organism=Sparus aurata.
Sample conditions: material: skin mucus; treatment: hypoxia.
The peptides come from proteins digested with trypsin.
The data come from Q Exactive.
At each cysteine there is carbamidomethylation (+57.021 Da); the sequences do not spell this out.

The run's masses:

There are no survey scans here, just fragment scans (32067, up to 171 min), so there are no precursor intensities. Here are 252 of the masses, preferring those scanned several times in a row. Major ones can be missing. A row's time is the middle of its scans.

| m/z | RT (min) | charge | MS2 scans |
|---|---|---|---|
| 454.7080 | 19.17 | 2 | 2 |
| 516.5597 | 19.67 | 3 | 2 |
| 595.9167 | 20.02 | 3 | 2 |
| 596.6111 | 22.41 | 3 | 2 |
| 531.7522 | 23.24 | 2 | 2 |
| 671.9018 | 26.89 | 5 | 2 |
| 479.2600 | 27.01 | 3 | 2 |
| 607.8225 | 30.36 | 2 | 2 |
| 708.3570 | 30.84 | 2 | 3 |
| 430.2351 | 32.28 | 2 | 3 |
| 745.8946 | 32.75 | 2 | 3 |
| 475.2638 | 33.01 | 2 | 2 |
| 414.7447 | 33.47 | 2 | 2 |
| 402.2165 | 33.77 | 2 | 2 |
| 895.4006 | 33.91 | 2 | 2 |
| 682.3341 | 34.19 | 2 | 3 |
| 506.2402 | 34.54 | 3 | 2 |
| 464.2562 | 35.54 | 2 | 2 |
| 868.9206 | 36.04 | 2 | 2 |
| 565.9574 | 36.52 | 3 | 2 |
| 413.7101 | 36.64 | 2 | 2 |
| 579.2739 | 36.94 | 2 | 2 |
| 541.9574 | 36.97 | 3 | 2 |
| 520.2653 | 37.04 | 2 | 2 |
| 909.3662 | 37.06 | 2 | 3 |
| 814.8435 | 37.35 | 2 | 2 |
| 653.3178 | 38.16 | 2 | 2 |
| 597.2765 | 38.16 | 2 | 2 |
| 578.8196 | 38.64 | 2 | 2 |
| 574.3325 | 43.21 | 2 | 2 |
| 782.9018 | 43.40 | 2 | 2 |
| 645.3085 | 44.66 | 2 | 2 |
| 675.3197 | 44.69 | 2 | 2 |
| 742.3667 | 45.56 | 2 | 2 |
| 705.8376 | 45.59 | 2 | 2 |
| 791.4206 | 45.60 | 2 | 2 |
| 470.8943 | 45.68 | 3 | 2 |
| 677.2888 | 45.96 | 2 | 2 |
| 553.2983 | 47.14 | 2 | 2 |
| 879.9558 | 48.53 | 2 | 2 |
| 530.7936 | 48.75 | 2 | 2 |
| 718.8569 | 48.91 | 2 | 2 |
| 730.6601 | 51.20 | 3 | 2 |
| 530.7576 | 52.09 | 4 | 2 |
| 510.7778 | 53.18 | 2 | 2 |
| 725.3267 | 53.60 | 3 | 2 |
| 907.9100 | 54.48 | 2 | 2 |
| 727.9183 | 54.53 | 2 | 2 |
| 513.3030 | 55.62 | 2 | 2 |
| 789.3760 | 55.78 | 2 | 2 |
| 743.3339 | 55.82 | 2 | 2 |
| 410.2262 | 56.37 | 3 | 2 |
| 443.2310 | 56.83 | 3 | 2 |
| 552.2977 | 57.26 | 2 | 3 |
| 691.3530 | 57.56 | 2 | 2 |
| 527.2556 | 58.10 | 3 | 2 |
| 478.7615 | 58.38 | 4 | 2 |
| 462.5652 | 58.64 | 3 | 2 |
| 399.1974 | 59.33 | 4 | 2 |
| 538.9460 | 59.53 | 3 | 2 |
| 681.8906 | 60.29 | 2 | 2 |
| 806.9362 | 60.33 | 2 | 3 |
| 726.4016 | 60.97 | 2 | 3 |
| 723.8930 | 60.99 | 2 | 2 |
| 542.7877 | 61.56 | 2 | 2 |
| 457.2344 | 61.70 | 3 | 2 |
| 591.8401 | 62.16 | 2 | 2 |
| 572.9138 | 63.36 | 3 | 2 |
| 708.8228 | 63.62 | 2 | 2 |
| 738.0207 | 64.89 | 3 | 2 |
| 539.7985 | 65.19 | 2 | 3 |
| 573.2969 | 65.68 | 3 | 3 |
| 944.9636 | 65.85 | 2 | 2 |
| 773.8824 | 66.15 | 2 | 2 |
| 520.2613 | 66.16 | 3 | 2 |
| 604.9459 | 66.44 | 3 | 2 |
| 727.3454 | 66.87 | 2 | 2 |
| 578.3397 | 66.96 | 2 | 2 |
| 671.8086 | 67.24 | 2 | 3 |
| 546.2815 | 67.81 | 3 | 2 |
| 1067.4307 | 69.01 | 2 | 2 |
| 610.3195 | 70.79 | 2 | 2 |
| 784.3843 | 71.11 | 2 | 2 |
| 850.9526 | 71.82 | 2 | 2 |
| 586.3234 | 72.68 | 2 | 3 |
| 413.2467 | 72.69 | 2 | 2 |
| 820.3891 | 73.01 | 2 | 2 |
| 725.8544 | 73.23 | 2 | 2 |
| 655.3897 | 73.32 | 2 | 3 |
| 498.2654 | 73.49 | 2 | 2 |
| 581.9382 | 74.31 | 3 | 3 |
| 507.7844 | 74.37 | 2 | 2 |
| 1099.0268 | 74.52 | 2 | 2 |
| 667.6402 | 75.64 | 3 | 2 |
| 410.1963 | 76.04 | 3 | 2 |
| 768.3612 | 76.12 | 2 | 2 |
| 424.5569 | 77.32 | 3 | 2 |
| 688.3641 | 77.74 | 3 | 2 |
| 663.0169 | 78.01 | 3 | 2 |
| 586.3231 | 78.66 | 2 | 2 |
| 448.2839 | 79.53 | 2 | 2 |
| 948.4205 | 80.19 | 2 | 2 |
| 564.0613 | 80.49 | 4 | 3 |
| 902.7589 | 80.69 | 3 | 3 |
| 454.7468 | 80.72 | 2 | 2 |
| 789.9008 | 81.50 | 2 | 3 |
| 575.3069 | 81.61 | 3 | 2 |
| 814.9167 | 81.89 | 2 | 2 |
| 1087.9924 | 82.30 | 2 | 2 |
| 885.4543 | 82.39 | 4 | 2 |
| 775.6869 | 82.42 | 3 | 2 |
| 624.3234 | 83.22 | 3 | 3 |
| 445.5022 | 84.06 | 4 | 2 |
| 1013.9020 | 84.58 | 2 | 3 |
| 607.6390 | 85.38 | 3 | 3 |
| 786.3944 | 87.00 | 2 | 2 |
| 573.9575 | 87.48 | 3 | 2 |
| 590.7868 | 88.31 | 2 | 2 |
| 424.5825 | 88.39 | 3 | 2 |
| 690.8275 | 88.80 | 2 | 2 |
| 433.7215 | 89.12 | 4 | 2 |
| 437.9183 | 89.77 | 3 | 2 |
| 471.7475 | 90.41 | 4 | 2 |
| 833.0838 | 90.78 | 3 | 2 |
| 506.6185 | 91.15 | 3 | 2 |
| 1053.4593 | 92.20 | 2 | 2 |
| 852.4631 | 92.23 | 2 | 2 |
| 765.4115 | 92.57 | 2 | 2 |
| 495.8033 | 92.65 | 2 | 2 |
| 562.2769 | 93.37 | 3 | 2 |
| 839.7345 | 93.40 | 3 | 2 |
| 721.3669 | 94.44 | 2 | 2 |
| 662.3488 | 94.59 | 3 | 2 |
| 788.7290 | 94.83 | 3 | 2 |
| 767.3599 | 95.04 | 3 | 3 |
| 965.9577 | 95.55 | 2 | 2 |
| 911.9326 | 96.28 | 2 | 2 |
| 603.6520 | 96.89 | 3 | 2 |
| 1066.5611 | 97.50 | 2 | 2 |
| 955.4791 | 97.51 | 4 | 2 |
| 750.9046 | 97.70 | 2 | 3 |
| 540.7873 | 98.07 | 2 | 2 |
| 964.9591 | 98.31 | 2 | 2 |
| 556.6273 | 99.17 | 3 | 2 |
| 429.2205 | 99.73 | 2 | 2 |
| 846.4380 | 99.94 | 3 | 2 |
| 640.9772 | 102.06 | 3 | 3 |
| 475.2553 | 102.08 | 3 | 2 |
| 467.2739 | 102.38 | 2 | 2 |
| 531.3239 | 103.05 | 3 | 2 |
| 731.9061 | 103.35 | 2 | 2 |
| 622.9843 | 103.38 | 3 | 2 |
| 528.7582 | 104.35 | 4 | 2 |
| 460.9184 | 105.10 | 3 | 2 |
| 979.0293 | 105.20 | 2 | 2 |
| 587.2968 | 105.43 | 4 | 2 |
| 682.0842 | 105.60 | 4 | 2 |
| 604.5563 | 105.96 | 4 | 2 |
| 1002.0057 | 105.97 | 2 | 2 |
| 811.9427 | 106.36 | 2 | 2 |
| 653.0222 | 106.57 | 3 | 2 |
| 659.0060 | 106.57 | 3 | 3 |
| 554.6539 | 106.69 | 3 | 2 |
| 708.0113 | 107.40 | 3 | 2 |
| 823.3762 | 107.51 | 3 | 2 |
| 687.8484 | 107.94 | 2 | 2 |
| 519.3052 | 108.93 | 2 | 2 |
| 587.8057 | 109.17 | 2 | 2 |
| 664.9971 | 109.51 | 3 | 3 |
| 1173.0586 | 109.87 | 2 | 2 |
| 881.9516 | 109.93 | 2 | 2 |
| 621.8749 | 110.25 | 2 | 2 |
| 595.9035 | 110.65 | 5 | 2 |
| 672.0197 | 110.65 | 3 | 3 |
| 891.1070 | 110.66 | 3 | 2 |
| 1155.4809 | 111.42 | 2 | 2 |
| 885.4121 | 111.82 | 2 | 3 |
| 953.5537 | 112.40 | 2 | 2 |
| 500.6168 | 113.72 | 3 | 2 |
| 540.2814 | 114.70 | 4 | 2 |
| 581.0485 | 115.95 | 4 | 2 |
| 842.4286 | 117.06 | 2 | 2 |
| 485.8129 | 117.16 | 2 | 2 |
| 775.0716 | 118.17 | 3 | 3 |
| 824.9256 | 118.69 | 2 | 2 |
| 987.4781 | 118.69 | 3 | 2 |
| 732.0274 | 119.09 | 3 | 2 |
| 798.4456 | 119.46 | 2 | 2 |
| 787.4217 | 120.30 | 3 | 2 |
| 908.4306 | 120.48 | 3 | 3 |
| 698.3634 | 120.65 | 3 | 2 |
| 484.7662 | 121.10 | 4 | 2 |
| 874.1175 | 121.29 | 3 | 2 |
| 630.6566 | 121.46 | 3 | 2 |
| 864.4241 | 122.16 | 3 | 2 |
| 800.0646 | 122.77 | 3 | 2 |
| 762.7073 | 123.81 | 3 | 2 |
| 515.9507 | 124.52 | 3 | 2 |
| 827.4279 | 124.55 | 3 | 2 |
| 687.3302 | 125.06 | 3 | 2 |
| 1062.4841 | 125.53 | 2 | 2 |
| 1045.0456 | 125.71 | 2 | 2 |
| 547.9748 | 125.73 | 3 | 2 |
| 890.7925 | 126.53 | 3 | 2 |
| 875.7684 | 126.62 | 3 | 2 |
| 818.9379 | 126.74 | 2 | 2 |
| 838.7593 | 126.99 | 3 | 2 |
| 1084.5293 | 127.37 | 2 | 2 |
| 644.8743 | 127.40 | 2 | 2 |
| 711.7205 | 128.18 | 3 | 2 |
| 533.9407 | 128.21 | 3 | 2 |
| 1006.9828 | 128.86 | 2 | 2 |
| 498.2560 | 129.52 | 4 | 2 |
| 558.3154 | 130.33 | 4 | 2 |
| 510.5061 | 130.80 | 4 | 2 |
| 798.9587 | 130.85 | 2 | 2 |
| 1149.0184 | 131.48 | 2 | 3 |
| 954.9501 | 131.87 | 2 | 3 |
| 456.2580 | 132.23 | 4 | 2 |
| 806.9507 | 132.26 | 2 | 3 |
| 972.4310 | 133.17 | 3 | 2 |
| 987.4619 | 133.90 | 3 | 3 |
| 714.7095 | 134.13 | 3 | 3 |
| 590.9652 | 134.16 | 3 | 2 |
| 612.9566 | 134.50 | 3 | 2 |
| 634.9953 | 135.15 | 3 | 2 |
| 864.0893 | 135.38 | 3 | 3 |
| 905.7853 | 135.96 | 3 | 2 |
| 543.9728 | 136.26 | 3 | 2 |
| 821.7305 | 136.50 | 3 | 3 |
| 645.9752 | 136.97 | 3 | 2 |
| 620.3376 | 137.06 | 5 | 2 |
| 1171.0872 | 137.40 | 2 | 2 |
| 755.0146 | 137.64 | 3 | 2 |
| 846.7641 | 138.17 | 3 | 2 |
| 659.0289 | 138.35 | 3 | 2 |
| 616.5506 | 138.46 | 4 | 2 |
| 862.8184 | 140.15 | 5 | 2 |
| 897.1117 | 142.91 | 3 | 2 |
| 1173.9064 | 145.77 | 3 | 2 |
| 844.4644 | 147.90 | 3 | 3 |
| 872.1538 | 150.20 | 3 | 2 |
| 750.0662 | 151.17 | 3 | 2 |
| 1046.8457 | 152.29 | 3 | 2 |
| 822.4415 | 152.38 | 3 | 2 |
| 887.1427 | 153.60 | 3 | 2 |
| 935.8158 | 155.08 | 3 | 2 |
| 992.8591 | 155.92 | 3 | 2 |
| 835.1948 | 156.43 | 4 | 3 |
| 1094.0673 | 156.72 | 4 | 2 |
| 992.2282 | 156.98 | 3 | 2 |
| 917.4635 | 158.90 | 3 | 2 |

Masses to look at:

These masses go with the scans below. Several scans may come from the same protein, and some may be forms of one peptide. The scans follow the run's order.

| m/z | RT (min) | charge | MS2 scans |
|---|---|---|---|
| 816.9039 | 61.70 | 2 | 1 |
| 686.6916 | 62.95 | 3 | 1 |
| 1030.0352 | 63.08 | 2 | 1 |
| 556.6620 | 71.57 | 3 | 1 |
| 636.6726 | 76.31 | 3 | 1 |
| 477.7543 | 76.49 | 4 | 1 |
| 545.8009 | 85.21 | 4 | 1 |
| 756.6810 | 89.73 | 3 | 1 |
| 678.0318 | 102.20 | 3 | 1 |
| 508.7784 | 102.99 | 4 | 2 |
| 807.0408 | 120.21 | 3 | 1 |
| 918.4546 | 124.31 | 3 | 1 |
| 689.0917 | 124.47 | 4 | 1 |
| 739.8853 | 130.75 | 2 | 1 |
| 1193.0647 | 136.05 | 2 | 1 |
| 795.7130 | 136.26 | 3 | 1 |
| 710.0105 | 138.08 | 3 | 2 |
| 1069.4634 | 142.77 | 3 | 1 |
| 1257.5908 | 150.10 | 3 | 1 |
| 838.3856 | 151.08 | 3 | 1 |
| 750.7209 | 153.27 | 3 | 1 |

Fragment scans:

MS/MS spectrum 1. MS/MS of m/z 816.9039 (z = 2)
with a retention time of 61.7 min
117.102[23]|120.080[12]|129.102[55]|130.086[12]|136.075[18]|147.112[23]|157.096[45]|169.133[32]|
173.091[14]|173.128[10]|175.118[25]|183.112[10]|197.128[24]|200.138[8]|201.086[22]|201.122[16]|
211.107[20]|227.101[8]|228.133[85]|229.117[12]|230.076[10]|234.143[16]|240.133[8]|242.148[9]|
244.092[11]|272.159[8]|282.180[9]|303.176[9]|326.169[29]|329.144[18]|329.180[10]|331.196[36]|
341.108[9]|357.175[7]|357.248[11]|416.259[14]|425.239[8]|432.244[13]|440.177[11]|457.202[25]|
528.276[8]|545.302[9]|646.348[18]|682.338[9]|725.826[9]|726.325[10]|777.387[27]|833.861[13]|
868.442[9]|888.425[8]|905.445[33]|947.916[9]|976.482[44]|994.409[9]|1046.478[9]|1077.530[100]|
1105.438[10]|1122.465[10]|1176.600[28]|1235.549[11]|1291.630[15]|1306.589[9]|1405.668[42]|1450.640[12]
What each peak is:
ion	m/z
y9	1077.530
b2	228.133
y8	976.482
y12	1405.668
y7	905.445
y10	1176.600
y6	777.387
b4	457.202
y1	175.118
b2-NH3	211.107
y5	646.348
int(NDV)	329.144
int(VT)	201.122
y11	1291.630
y3	416.259
int(TA)	173.091
b4-NH3	440.177
int(VT-H2O)	183.112
int(ND)	230.076
int(VT-CO)	173.128
y2	303.176
y4	545.302
int(IQ)	242.148
y4-NH3	528.276
a2	200.138
y7-NH3	888.425
int(VTA)	272.159
Interpretation: VQNDVTAQMTEIQR (confidence 0.99)
Protein: Protein GOLM2 (GOLM2, A0A671V602)

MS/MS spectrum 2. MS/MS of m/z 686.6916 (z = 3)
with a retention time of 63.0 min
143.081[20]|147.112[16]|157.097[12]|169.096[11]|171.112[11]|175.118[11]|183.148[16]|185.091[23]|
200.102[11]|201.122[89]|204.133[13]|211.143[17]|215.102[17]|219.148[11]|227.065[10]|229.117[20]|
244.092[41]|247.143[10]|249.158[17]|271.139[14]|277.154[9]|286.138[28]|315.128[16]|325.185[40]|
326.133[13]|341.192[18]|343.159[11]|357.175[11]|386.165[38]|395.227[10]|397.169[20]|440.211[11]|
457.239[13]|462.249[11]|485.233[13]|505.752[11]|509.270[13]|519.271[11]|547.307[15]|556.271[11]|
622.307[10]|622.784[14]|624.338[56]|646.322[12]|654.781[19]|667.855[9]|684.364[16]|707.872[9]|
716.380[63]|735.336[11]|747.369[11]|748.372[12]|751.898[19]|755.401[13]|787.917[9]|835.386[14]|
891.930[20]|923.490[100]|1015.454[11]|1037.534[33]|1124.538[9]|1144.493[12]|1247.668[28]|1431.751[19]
What each peak is:
ion	m/z
y9	923.490
y14++	716.380
y12++	624.338
int(QD)	244.092
int(PLN)	325.185
b4	386.165
y10	1037.534
int(DVA)	286.138
y12	1247.668
int(PS)	185.091
b2	143.081
y14	1431.751
y15++	751.898
int(PL)	211.143
int(DV)	215.102
y6	684.364
int(AQD)	315.128
y1	147.112
int(PL-CO)	183.148
y5	547.307
b3	271.139
y7	755.401
int(PSPLN)	509.270
a5	457.239
b5	485.233
int(PS-CO)	157.097
int(DVAA)	357.175
y9++	462.249
b6	556.271
int(QDV)	343.159
int(AQ)	200.102
int(VA)	171.112
b16-H2O++	747.369
y10++	519.271
int(AP)	169.096
int(PSPL)	395.227
y13++	667.855
y14-NH3++	707.872
Interpretation: AAQDVAAPSPLNPAAHTGLEK (confidence 0.99)
Protein: non-specific serine/threonine protein kinase (CSNK1D, A0A671UAH5)

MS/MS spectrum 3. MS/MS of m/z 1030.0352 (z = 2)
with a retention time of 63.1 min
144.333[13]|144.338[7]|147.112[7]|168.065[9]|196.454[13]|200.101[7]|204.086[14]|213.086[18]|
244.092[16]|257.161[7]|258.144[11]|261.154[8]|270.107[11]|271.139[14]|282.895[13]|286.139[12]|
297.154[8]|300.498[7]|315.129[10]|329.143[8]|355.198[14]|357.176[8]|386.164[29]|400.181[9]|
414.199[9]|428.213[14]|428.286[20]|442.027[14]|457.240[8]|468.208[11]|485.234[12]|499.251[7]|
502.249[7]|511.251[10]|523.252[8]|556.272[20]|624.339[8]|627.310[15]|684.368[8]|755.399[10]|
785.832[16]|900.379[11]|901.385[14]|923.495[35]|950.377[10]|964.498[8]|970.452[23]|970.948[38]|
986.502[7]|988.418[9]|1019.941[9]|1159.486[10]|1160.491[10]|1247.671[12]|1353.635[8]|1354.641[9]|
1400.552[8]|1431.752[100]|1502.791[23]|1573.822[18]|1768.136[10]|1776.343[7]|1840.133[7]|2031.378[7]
What each peak is:
ion	m/z
y14	1431.752
y9	923.495
b4	386.164
y15	1502.791
b6	556.272
y16	1573.822
b7	627.310
b3	271.139
int(DVA)	286.139
y12	1247.671
b5	485.234
y2-H2O	258.144
b5-NH3	468.208
y7	755.399
int(AQD)	315.129
int(AQDV)	414.199
a5	457.240
y6	684.368
int(DVAA)	357.176
y12++	624.339
y1	147.112
Interpretation: AAQDVAAPSPLNPAAHTGLEK selected as M+1 (confidence 0.99)
Protein: non-specific serine/threonine protein kinase (CSNK1D, A0A671UAH5)

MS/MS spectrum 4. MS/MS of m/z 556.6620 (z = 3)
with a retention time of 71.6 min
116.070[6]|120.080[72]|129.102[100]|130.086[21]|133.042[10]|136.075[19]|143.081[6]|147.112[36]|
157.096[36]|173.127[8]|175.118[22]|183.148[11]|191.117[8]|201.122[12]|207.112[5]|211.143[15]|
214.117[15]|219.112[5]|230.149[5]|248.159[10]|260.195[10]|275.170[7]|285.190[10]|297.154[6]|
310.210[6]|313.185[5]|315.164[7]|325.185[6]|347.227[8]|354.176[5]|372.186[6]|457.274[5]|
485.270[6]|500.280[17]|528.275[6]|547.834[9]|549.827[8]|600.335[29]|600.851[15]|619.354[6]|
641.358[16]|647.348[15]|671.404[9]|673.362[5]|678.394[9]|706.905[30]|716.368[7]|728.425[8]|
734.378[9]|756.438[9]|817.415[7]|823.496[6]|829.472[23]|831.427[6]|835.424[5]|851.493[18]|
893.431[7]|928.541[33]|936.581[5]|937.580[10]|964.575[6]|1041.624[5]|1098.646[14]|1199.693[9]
What each peak is:
ion	m/z
a2	129.102
b2	157.096
y1	147.112
y9	928.541
y15++	706.905
y6	600.335
y8	829.472
y1-NH3	130.086
int(VGG)	214.117
y11	1098.646
y2-NH3	201.122
a4	285.190
y16++	756.438
y14++	678.394
y12	1199.693
y11++	549.827
y7	728.425
int(GGVT)	315.164
y3	275.170
y5-H2O	485.270
int(TK)	230.149
y10	1041.624
b4	313.185
Interpretation: GVVGGVTGIVTKPVEGAK (confidence 0.99)
Protein: Vacuolar protein sorting 13 homolog C (VPS13C, A0A671VVB0)

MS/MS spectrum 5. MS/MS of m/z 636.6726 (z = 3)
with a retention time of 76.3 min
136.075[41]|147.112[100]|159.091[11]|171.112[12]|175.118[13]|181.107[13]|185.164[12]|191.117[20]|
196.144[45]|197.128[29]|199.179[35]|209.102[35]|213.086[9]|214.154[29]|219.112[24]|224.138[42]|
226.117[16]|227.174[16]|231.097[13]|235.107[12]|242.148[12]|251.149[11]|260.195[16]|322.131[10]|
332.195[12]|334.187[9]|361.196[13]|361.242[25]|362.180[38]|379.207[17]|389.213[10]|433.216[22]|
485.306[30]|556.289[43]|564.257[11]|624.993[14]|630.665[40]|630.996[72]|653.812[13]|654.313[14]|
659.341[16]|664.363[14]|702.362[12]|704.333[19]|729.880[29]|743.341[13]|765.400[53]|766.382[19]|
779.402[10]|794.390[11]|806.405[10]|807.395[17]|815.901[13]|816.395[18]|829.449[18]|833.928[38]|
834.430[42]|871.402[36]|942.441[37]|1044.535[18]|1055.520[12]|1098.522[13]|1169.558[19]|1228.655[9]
What each peak is:
ion	m/z
y1	147.112
parent-NH3+++	630.996
y13++	765.400
y14+++	556.289
y14++ isotope	834.430
b2-H2O	224.138
parent-H2O+++	630.665
y14++	833.928
b3-NH3	362.180
int(HA)	209.102
y12++	729.880
a2	214.154
y3	361.242
b4-NH3	433.216
b14-NH3++	816.395
b3	379.207
y2	260.195
y11++	664.363
b3-H2O	361.196
int(HA-CO)	181.107
b14-H2O++	815.901
y6	702.362
b2	242.148
int(LH)	251.149
b5-NH3	564.257
y10	1228.655
Interpretation: QLHAMVEQLRPEDTIK (confidence 0.99)
Protein: protein-serine/threonine phosphatase (SSH3, A0A671WYH6)

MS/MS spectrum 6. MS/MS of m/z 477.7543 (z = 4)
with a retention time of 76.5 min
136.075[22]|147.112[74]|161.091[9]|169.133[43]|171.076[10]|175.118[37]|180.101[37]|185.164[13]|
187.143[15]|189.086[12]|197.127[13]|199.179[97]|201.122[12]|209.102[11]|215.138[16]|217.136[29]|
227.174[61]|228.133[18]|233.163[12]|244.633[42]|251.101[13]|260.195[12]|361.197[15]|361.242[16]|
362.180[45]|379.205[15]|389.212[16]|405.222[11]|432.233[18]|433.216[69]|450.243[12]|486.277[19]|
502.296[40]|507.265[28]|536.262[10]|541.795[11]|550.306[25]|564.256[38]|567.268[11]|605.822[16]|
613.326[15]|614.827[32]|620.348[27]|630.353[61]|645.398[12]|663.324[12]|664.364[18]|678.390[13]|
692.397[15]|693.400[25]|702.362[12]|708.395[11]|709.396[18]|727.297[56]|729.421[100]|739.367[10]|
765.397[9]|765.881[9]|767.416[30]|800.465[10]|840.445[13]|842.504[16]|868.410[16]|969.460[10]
Same neutral mass as scan 5, at another charge and at about the same time. Recurring here: scan 5's b3, y1, y2, y3, y6, y11++ and y13++.
What each peak is:
ion	m/z
y1	147.112
b4-NH3	433.216
b3-NH3	362.180
b5-NH3	564.256
y10++	614.827
y9++	550.306
y8++	486.277
y11++	664.364
b4-H2O	432.233
y3	361.242
y10-H2O++	605.822
b3	379.205
b3-H2O	361.197
y7-H2O	840.445
b6-NH3	663.324
y2	260.195
y6	702.362
b4	450.243
y9-NH3++	541.795
y13++	765.397
Interpretation: QLHAMVEQLRPEDTIK (confidence 0.99)
Protein: protein-serine/threonine phosphatase (SSH3, A0A671WYH6)
Another precursor seems to contribute: LLVQIVDR (2+, m/z 478.30): y1 175.118, b2 227.174, y3 389.212, y4 502.296, y5 630.353, y6 729.421, y7 842.504

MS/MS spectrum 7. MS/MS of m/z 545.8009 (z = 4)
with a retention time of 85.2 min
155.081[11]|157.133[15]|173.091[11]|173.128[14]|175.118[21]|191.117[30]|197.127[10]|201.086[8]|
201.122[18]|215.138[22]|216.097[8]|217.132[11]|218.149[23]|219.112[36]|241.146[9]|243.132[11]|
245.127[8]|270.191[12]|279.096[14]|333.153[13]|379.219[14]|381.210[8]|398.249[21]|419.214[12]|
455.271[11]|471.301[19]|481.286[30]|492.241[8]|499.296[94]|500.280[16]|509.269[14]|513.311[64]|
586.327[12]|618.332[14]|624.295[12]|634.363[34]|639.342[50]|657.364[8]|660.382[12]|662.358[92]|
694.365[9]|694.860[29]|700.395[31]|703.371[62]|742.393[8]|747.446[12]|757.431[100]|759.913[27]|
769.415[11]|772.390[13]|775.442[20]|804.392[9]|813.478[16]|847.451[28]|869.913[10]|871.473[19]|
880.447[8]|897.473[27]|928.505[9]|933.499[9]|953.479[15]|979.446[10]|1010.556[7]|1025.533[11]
What each peak is:
ion	m/z
b6-H2O	757.431
b4	499.296
b5	662.358
y12++	703.371
y11++	639.342
a5	634.363
b4-H2O	481.286
b3-NH3++	191.117
y12-NH3++	694.860
y13++	759.913
y2	218.149
b3	398.249
b6	775.442
a4	471.301
y2-NH3	201.122
b6-H2O++	379.219
y4	509.269
y5	624.295
b2	270.191
a6	747.446
b4-H2O++	241.146
y12-H2O++	694.365
y8	933.499
y3	381.210
int(QS)	216.097
y4-NH3	492.241
Interpretation: RIQTYLQSTRPIVDQYAK (confidence 0.99)
Protein: UMP-CMP kinase (CMPK1, A0A671WXY1)

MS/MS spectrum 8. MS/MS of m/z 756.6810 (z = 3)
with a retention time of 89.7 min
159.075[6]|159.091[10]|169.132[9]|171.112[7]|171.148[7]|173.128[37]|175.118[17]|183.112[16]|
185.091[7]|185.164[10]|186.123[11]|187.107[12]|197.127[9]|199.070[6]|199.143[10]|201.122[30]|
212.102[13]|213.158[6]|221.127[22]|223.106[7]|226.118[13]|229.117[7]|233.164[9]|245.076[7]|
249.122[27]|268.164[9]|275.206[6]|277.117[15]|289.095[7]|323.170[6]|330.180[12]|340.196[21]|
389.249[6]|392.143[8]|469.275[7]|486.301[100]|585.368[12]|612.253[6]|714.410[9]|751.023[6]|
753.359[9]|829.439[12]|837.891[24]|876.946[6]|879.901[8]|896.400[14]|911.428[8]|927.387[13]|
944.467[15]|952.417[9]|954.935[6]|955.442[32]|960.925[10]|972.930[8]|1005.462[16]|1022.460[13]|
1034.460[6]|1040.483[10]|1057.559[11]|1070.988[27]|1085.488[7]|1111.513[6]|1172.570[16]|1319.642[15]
What each peak is:
ion	m/z
y4	486.301
a2	173.128
b2	201.122
int(TF)	249.122
int(TF-CO)	221.127
int(PNK)	340.196
b2-H2O	183.112
y10	1172.570
y8	944.467
int(FE)	277.117
y11	1319.642
y16++	896.400
int(PN)	212.102
y7	829.439
y5	585.368
b3-H2O	330.180
y9	1057.559
y17++	960.925
y17-NH3++	952.417
y6	714.410
int(VP-CO)	169.132
int(VP)	197.127
y13++	753.359
int(FED)	392.143
y4-NH3	469.275
int(DL)	229.117
int(ED)	245.076
y18++	1034.460
y2	275.206
y3	389.249
Interpretation: VTFEDGNGEFDLDDEVPNKK (confidence 0.99)
Protein: CD2 antigen cytoplasmic tail-binding protein 2 (cd2bp2, A0A671YD74)

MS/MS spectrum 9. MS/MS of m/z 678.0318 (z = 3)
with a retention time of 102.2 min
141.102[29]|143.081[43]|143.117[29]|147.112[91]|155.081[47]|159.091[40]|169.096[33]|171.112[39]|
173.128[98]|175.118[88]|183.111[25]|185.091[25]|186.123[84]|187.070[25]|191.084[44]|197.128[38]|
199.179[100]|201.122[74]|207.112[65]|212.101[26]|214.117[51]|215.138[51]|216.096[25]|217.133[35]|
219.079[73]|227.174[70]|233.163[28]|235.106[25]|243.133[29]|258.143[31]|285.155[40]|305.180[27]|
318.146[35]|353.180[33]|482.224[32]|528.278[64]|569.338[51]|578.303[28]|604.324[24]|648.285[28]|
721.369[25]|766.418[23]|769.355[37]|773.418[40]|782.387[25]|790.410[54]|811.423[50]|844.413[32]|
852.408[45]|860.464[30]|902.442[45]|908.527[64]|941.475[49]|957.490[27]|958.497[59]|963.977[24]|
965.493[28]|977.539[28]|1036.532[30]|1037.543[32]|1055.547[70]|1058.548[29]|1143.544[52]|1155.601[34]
What each peak is:
ion	m/z
y1	147.112
y9	1055.547
y9++	528.278
y8	958.497
a3	214.117
y7	811.423
y8-NH3	941.475
b2	155.081
y9-H2O	1037.543
y2-H2O	258.143
b9-H2O	860.464
b10	977.539
Interpretation: GPSLVVHTSVPFGVEHLEK (confidence 0.90)
Protein: Renalase, FAD-dependent amine oxidase (RNLS, A0A671XG29)
Another precursor seems to contribute: SMVALMDTSITGK (2+, m/z 677.34): b2 219.079, y3 305.180, b3 318.146, y7 721.369, y8 852.408, y9 965.493, y10 1036.532

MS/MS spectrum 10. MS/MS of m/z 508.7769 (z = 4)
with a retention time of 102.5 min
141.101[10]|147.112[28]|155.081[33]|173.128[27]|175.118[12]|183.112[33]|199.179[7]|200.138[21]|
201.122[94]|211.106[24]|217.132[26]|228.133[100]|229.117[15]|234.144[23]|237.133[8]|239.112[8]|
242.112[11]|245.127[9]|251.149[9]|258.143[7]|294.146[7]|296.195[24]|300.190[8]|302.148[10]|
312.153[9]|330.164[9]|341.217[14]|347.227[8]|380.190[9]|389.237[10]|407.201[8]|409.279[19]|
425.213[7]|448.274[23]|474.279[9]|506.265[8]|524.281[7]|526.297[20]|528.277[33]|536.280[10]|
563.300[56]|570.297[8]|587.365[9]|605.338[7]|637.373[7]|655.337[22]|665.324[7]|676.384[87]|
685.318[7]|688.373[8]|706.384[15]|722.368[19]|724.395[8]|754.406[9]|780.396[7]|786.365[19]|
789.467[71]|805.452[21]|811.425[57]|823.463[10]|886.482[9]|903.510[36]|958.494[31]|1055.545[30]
Same neutral mass as scan 9, in a different charge state and at about the same time. The peaks in common include scan 9's b2, y1, y7, y8, y9 and y9++.
What each peak is:
ion	m/z
y7	811.425
b2	155.081
y9++	528.277
y8	958.494
y9	1055.545
y1	147.112
y5	655.337
y4	526.297
b3	242.112
y3	389.237
int(PFG)	302.148
int(EHL)	380.190
y6	754.406
int(SLV)	300.190
y2-H2O	258.143
int(VHTS)	425.213
Interpretation: GPSLVVHTSVPFGVEHLEK (confidence 0.99)
Protein: Renalase, FAD-dependent amine oxidase (RNLS, A0A671XG29)

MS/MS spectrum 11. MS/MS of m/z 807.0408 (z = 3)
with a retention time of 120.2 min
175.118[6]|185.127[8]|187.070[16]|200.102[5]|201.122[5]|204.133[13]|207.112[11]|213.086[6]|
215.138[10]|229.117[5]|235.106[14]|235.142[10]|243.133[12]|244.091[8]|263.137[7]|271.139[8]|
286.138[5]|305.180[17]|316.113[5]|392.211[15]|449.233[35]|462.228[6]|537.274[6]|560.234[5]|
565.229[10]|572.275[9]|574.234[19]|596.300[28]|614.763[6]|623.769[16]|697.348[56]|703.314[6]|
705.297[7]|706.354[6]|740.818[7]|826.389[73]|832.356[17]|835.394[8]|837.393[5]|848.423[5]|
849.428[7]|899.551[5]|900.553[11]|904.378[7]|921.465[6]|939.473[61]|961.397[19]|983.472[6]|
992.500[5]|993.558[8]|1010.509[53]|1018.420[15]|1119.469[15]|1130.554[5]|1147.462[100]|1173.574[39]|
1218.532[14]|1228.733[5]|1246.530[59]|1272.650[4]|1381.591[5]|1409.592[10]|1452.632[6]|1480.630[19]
What each peak is:
ion	m/z
b11	1147.462
y8	826.389
y9	939.473
b12	1246.530
y7	697.348
y10	1010.509
y11	1173.574
y5	449.233
y6	596.300
b9	961.397
b11++	574.234
b14	1480.630
y3	305.180
b8	832.356
int(GE)	187.070
b12++	623.769
b10	1018.420
y4	392.211
a11	1119.469
a12	1218.532
int(YA)	235.106
y2	204.133
int(IE)	243.133
int(YA-CO)	207.112
b13	1409.592
b11-H2O++	565.229
int(IE-CO)	215.138
int(VY-CO)	235.142
b6	572.275
b3	244.091
int(AI)	185.127
int(VY)	263.137
b14++	740.818
b13++	705.297
a14	1452.632
b12-H2O++	614.763
b7	703.314
y9-H2O	921.465
a13	1381.591
int(EV-CO)	201.122
int(EEG)	316.113
int(EV)	229.117
int(GEV)	286.138
y10-H2O	992.500
y12	1272.650
Interpretation: GGEATRMEEGEVYAIETFGSTGK (confidence 0.99)
Protein: Methionine aminopeptidase 2 (METAP2, A0A671WX45)

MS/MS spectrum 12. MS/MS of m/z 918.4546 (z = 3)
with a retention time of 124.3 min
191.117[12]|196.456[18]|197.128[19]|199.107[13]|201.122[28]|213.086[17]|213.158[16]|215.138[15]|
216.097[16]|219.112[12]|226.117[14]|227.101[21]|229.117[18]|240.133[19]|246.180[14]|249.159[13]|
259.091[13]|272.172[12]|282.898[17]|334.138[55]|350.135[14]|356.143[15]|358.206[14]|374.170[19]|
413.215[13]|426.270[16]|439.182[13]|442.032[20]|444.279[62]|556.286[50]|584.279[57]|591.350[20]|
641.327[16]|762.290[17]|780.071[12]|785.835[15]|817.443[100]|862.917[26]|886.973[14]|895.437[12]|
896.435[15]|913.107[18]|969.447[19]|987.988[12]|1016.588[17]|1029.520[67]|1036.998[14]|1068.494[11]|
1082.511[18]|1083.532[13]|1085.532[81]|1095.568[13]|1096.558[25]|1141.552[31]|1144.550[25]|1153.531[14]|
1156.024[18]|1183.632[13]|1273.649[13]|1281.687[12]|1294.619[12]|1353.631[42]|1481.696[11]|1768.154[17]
What each peak is:
ion	m/z
y7	817.443
y19++	1085.532
y9	1029.520
y4	444.279
b5	584.279
b3	334.138
a5	556.286
b12	1353.631
int(TV)	201.122
b15++	862.917
y10	1144.550
int(PE)	227.101
y5	591.350
int(PEF)	374.170
int(DL)	229.117
int(DP)	213.086
int(PPFAVE)	641.327
y4-H2O	426.270
y2	246.180
y18++	1036.998
int(EE)	259.091
int(PT)	199.107
int(PDPE)	439.182
int(PPFA)	413.215
b10	1095.568
a2	191.117
b2	219.112
b13	1481.696
Interpretation: AFDLHPPFAVEEQKDPDPEFPTVK (confidence 0.99)
Protein: Phosphoglucomutase 2 (PGM2, A0A671TY70)

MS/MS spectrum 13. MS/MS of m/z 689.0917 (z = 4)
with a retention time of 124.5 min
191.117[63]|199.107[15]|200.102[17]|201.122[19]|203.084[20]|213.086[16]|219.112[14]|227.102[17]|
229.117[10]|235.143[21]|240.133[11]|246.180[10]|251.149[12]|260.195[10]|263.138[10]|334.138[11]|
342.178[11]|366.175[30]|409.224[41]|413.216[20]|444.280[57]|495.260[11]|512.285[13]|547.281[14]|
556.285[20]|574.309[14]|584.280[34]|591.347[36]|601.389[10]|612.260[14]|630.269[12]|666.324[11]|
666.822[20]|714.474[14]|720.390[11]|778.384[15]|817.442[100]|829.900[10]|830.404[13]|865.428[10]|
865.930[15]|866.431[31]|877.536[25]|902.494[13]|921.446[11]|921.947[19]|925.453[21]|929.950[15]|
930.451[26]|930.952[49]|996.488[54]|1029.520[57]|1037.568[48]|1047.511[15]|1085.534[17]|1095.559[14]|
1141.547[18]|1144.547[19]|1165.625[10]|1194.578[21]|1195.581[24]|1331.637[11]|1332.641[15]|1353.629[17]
The same neutral mass as scan 12, in a different charge state and at about the same time. Recurring here: scan 12's b10, y2, y4, y5, y7, y9, y10 and y19++.
What each peak is:
ion	m/z
y7	817.442
a2	191.117
y4	444.280
y9	1029.520
b9	996.488
y7++	409.224
y5	591.347
b5	584.280
int(DLH)	366.175
b8	925.453
a5	556.285
int(PPFA)	413.216
int(TV)	201.122
y10	1144.547
int(PE)	227.102
y19++	1085.534
int(DP)	213.086
int(PT)	199.107
b7	778.384
y23-H2O++	1332.641
b2	219.112
b10	1095.559
int(PPFAV)	512.285
y14++ isotope	830.404
int(LH)	251.149
y6	720.390
b3	334.138
int(PPF)	342.178
y2	246.180
y14++	829.900
int(DL)	229.117
Interpretation: AFDLHPPFAVEEQKDPDPEFPTVK (confidence 0.99)
Protein: Phosphoglucomutase 2 (PGM2, A0A671TY70)

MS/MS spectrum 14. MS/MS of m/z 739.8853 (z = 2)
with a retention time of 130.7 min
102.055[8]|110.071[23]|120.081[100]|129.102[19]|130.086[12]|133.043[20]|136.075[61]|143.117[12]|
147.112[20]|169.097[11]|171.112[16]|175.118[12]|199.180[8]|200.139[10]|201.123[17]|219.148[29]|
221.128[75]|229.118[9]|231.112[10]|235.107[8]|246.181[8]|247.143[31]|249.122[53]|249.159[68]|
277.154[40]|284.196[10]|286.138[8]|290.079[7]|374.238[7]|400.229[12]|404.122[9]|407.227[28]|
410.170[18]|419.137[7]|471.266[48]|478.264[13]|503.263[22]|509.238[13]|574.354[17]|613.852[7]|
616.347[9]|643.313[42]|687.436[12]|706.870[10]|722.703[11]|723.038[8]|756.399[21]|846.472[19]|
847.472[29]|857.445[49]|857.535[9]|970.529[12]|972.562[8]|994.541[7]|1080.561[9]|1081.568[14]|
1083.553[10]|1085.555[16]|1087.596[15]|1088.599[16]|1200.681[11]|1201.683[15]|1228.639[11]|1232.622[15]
What each peak is:
ion	m/z
immonium F	120.081
y9	857.445
y5	471.266
y7	643.313
b2	247.143
a2	219.148
y8	756.399
int(FFD)	410.170
y11	1085.555
y12	1232.622
b4	509.238
y4	400.229
y10	970.529
y1	175.118
int(IGD)	286.138
Interpretation: VFFDITIGDAPAGR (confidence 0.99)
Protein: Peptidyl-prolyl cis-trans isomerase (LOC115592636, A0A671YKH6)
Another precursor seems to contribute: IYIDDGLISLQVK (2+, m/z 738.92): y1 147.112, y2 246.181, b2 277.154, y3 374.238, y5 574.354, y6 687.436, y10 1087.596, y11 1200.681

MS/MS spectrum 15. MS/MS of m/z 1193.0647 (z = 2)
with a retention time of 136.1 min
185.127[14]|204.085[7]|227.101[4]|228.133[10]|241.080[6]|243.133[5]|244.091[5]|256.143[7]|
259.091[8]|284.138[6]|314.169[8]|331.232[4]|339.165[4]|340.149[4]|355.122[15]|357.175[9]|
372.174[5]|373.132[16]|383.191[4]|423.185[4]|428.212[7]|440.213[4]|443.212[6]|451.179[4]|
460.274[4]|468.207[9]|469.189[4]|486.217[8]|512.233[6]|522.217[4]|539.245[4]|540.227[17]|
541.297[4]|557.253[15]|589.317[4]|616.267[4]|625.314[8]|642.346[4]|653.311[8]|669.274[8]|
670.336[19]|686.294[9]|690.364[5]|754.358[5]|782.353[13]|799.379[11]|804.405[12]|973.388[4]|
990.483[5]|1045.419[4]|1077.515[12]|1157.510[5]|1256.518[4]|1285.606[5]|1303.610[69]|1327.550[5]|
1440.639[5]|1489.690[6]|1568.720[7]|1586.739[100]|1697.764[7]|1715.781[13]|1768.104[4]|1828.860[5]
What each peak is:
ion	m/z
y13	1586.739
y11	1303.610
b6	670.336
b5-NH3	540.227
int(EEN)	373.132
b5	557.253
int(EEN-H2O)	355.122
b2	185.127
y14	1715.781
b7-NH3	782.353
y9	1077.515
y7	804.405
b7	799.379
int(NL)	228.133
int(ENL)	357.175
int(IEEN)	486.217
int(EE)	259.091
b6-NH3	653.311
b3	314.169
y14-H2O	1697.764
y13-H2O	1568.720
int(PW-CO)	256.143
y12	1489.690
int(PW)	284.138
b4	443.212
int(EE-H2O)	241.080
y8	990.483
y11-H2O	1285.606
y6	690.364
int(EN)	244.091
int(IE)	243.133
int(IEE)	372.174
y15	1828.860
b5-H2O	539.245
y5	589.317
y4	460.274
int(EP)	227.101
a6	642.346
int(ENL-H2O)	339.165
y3	331.232
Interpretation: AIEENLEPWPESWNTEEALK (confidence 0.99)
Protein: Phosphoglucomutase 2 (PGM2, A0A671TY70)

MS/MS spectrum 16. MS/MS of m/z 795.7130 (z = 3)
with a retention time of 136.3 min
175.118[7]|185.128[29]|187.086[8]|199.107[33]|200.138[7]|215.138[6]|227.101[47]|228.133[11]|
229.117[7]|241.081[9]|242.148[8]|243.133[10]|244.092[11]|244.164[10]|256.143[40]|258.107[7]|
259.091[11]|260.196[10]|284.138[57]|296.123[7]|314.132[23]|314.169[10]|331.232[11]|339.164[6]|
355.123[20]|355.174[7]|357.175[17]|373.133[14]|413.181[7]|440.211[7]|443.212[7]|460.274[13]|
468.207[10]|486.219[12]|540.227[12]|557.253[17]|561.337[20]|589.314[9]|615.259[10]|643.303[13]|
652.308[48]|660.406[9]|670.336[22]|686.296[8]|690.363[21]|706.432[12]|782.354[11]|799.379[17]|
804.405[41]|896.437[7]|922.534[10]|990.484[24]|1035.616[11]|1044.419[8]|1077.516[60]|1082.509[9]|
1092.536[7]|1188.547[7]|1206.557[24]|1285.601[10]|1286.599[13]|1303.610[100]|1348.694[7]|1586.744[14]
Same neutral mass as scan 15, in a different charge state and at about the same time. Recurring here: scan 15's y4, y5, y6, y7, y8, y9, y11 and y13.
What each peak is:
ion	m/z
y11	1303.610
y9	1077.516
int(PW)	284.138
y11++	652.308
int(EP)	227.101
y7	804.405
int(PW-CO)	256.143
int(EP-CO)	199.107
b2	185.128
y8	990.484
y10	1206.557
int(PES)	314.132
b6	670.336
y6	690.363
int(EEN-H2O)	355.123
int(ENL)	357.175
b5	557.253
b7	799.379
y13	1586.744
int(EEN)	373.133
y4	460.274
y11-H2O isotope	1286.599
y11-H2O++	643.303
b5-NH3	540.227
int(IEEN)	486.219
b7-NH3	782.354
int(NL)	228.133
int(EE)	259.091
y3	331.232
int(EN)	244.092
y2	260.196
b3	314.169
int(IE)	243.133
y11-H2O	1285.601
y5	589.314
int(EE-H2O)	241.081
b9	1082.509
b4	443.212
int(PES-H2O)	296.123
b8	896.437
y10-H2O	1188.547
int(EPW)	413.181
int(NL-CO)	200.138
int(IE-CO)	215.138
int(ENL-H2O)	339.164
Interpretation: AIEENLEPWPESWNTEEALK (confidence 0.99)
Protein: Phosphoglucomutase 2 (PGM2, A0A671TY70)

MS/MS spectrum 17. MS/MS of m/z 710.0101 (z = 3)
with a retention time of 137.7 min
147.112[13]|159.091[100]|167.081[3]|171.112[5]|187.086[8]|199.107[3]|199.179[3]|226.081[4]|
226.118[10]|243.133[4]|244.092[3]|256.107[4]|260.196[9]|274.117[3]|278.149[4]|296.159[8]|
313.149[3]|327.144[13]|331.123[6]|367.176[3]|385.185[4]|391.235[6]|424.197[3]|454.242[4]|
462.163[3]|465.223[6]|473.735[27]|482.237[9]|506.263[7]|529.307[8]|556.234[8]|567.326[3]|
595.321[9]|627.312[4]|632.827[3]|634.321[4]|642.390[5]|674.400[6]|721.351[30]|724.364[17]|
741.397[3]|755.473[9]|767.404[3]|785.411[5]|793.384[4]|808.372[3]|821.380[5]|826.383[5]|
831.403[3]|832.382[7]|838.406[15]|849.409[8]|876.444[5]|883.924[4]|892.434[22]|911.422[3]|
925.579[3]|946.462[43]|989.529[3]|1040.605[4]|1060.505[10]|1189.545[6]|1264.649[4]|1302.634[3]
What each peak is: nothing assigned
Interpretation: no peptide assigned

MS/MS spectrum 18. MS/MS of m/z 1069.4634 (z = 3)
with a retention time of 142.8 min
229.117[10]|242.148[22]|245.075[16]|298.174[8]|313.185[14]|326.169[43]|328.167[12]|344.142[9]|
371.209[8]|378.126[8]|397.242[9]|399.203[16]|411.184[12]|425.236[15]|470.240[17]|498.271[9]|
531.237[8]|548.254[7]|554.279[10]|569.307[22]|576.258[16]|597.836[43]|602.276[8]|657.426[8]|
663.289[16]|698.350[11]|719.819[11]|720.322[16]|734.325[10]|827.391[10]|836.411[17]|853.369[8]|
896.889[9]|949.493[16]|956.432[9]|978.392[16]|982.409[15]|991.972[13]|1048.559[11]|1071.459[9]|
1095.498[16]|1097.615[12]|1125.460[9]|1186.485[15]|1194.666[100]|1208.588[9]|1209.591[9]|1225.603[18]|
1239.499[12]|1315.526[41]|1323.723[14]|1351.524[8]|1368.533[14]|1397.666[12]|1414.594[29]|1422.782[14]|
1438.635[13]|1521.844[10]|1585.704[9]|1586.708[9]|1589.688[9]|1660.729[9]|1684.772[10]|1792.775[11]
What each peak is:
ion	m/z
int(EVP)	326.169
b12	1315.526
b13	1414.594
b6	569.307
b5	470.240
b4	399.203
y5	576.258
y6	663.289
y9	978.392
int(VPDL)	425.236
b11	1186.485
y12	1368.533
y11	1239.499
int(PMV)	328.167
y16	1792.775
b7	698.350
int(PDLVE)	554.279
y7	734.325
b8	827.391
y10	1125.460
y16++	896.889
int(DEV)	344.142
b10	1071.459
int(PMVAV)	498.271
b9	956.432
y12-NH3	1351.524
a4	371.209
Interpretation: APMVAVEEEDDEVPDLVENFDEASKDEAN (confidence 0.99)
Protein: a variant or close relative of Transcription factor BTF3 (BTF3, A0A671VZR6)

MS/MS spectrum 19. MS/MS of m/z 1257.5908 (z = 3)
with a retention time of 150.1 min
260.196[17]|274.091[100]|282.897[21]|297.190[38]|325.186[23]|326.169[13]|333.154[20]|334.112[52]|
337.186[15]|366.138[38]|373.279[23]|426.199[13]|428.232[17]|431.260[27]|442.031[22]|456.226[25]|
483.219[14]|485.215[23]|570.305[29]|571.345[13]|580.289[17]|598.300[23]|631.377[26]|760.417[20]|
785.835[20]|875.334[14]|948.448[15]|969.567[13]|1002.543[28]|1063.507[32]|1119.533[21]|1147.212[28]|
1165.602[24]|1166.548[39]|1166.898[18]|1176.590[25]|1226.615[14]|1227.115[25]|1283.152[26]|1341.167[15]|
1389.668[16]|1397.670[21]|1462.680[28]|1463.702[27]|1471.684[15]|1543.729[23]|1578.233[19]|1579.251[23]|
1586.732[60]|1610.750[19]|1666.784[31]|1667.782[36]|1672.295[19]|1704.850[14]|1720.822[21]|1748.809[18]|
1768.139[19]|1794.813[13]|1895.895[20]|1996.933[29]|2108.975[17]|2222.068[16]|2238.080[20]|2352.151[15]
What each peak is:
ion	m/z
y31+++	1166.548
y14 isotope	1667.782
y14	1666.784
a7	570.305
y17	1996.933
y9	1002.543
y12	1462.680
y25++	1463.702
y4	431.260
y22++	1283.152
y6	631.377
y21++ isotope	1227.115
y10	1165.602
int(GPGI)	325.186
b6	485.215
y26++	1543.729
b7	598.300
y19++	1119.533
y30++	1720.822
y16	1895.895
y7	760.417
int(QGF)	333.154
y19	2238.080
y29++	1672.295
y27-H2O++	1578.233
b7-H2O	580.289
y2	260.196
y24-NH3++	1389.668
y16++	948.448
y21++	1226.615
Interpretation: AAMGPGISCMN(deam)DLTIIQTTQGFCHYLEESLGNLK (confidence 0.55); else AAMGPGISCMNDLTIIQTTQGFCHYLEESLGNLK selected as M+1 (confidence 0.40)
Protein: Phosphoglucomutase 2 (PGM2, A0A671TY70)

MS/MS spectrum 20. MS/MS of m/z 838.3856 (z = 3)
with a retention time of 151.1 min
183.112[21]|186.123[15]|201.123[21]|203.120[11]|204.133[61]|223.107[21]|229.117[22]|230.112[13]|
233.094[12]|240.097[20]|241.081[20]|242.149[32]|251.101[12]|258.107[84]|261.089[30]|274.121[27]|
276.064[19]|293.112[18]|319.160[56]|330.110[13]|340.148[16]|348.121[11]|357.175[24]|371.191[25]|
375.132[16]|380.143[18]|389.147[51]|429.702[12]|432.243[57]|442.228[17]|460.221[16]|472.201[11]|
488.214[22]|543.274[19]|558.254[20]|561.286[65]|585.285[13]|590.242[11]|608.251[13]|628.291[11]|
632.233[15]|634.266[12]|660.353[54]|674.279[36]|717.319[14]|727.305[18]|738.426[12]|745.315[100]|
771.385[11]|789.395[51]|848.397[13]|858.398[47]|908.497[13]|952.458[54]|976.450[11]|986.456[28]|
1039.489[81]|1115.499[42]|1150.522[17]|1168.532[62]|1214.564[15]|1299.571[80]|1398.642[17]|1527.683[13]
What each peak is:
ion	m/z
b7	745.315
int(QE)	258.107
y9	1039.489
y11	1299.571
y5	561.286
y10	1168.532
y2	204.133
y4	432.243
y3	319.160
y8	952.458
y6	660.353
y7	789.395
b3	389.147
b8	858.398
b10	1115.499
b6	674.279
int(IQ)	242.149
int(ME)	261.089
b9	986.456
b2	274.121
int(IQE)	371.191
int(QEV)	357.175
int(EV)	229.117
b4	488.214
int(EV-CO)	201.123
int(SY-CO)	223.107
int(QE-H2O)	240.097
y5-H2O	543.274
int(CD)	276.064
int(YE)	293.112
b7-H2O	727.305
int(ESY)	380.143
y12	1398.642
int(EAIQ)	442.228
y10-H2O	1150.522
int(CDV)	375.132
a4	460.221
b11	1214.564
y2-H2O	186.123
a7	717.319
y13	1527.683
int(QE-CO)	230.112
int(MES-H2O)	330.110
int(ME-CO)	233.094
int(SY)	251.101
y17-NH3++	976.450
y7-H2O	771.385
int(MES)	348.121
Interpretation: LCDVGEAIQEVMESYEVELDGK (confidence 0.99)
Protein: Methionine aminopeptidase 2 (METAP2, A0A671WX45)

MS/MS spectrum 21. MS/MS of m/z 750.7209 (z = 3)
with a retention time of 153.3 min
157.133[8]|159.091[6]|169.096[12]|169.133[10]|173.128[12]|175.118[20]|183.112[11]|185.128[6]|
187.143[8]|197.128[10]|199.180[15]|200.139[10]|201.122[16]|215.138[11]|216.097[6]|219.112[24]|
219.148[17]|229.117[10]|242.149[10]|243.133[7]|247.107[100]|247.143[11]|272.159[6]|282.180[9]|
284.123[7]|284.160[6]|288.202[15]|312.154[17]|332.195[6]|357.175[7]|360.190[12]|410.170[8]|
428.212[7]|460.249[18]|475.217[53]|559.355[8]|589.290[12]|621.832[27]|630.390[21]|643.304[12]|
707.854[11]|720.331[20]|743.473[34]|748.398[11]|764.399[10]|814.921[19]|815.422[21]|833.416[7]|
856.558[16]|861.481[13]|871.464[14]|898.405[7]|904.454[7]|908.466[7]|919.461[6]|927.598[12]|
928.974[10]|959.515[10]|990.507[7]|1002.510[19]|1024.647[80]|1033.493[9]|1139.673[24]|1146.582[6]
What each peak is:
ion	m/z
y11++	621.832
y15++ isotope	815.422
y1	175.118
y15++	814.921
y18++	1002.510
a2	219.148
y2	288.202
y16++	871.464
b2	247.143
y13++	707.854
y17++	928.974
y14++	764.399
Interpretation: VFFDITIGDAPAGRIEMELR (confidence 0.90)
Protein: Peptidyl-prolyl cis-trans isomerase (LOC115592636, A0A671YKH6)

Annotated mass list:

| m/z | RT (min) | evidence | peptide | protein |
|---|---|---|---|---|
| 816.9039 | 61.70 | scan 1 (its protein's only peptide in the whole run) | VQNDVTAQMTEIQR | GOLM2 (rests on one peptide) |
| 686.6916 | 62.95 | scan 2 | AAQDVAAPSPLNPAAHTGLEK | CSNK1D |
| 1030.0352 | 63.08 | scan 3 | AAQDVAAPSPLNPAAHTGLEK selected as M+1 | CSNK1D |
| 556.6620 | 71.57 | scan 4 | GVVGGVTGIVTKPVEGAK | VPS13C |
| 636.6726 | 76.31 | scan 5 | QLHAMVEQLRPEDTIK | SSH3 |
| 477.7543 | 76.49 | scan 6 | QLHAMVEQLRPEDTIK | SSH3 |
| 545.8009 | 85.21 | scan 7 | RIQTYLQSTRPIVDQYAK | CMPK1 |
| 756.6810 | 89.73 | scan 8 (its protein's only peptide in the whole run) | VTFEDGNGEFDLDDEVPNKK | cd2bp2 (rests on one peptide) |
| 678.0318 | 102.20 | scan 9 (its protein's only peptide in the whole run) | GPSLVVHTSVPFGVEHLEK | RNLS (rests on one peptide) |
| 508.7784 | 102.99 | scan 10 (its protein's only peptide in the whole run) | GPSLVVHTSVPFGVEHLEK | RNLS (rests on one peptide) |
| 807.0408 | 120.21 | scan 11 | GGEATRMEEGEVYAIETFGSTGK | METAP2 |
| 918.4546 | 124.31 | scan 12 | AFDLHPPFAVEEQKDPDPEFPTVK | PGM2 |
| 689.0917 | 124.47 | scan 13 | AFDLHPPFAVEEQKDPDPEFPTVK | PGM2 |
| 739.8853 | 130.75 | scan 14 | VFFDITIGDAPAGR | Peptidyl-prolyl cis-trans isomerase (A0A671YKH6) |
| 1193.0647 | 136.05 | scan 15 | AIEENLEPWPESWNTEEALK | PGM2 |
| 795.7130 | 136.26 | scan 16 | AIEENLEPWPESWNTEEALK | PGM2 |
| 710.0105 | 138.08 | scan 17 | unassigned | - |
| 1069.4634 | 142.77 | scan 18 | APMVAVEEEDDEVPDLVENFDEASKDEAN | a variant or close relative of BTF3 |
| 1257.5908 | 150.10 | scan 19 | AAMGPGISCMN(deam)DLTIIQTTQGFCHYLEESLGNLK (modification uncertain) | PGM2 |
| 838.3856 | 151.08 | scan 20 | LCDVGEAIQEVMESYEVELDGK | METAP2 |
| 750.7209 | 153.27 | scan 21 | VFFDITIGDAPAGRIEMELR | Peptidyl-prolyl cis-trans isomerase (A0A671YKH6) |

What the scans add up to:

- Scans 11 and 20: 2 peptides of Methionine aminopeptidase 2 (METAP2, A0A671WX45). These scans cover residues 315-336 and 367-389 of its 496 residues.
- Scans 12, 13, 15, 16 and 19: 3 peptides of Phosphoglucomutase 2 (PGM2, A0A671TY70). These scans cover residues 79-112, 210-229 and 284-307 of its 628 residues.
- Scans 14 and 21: 2 peptides of Peptidyl-prolyl cis-trans isomerase (LOC115592636, A0A671YKH6). These scans cover residues 6-25 of its 164 residues.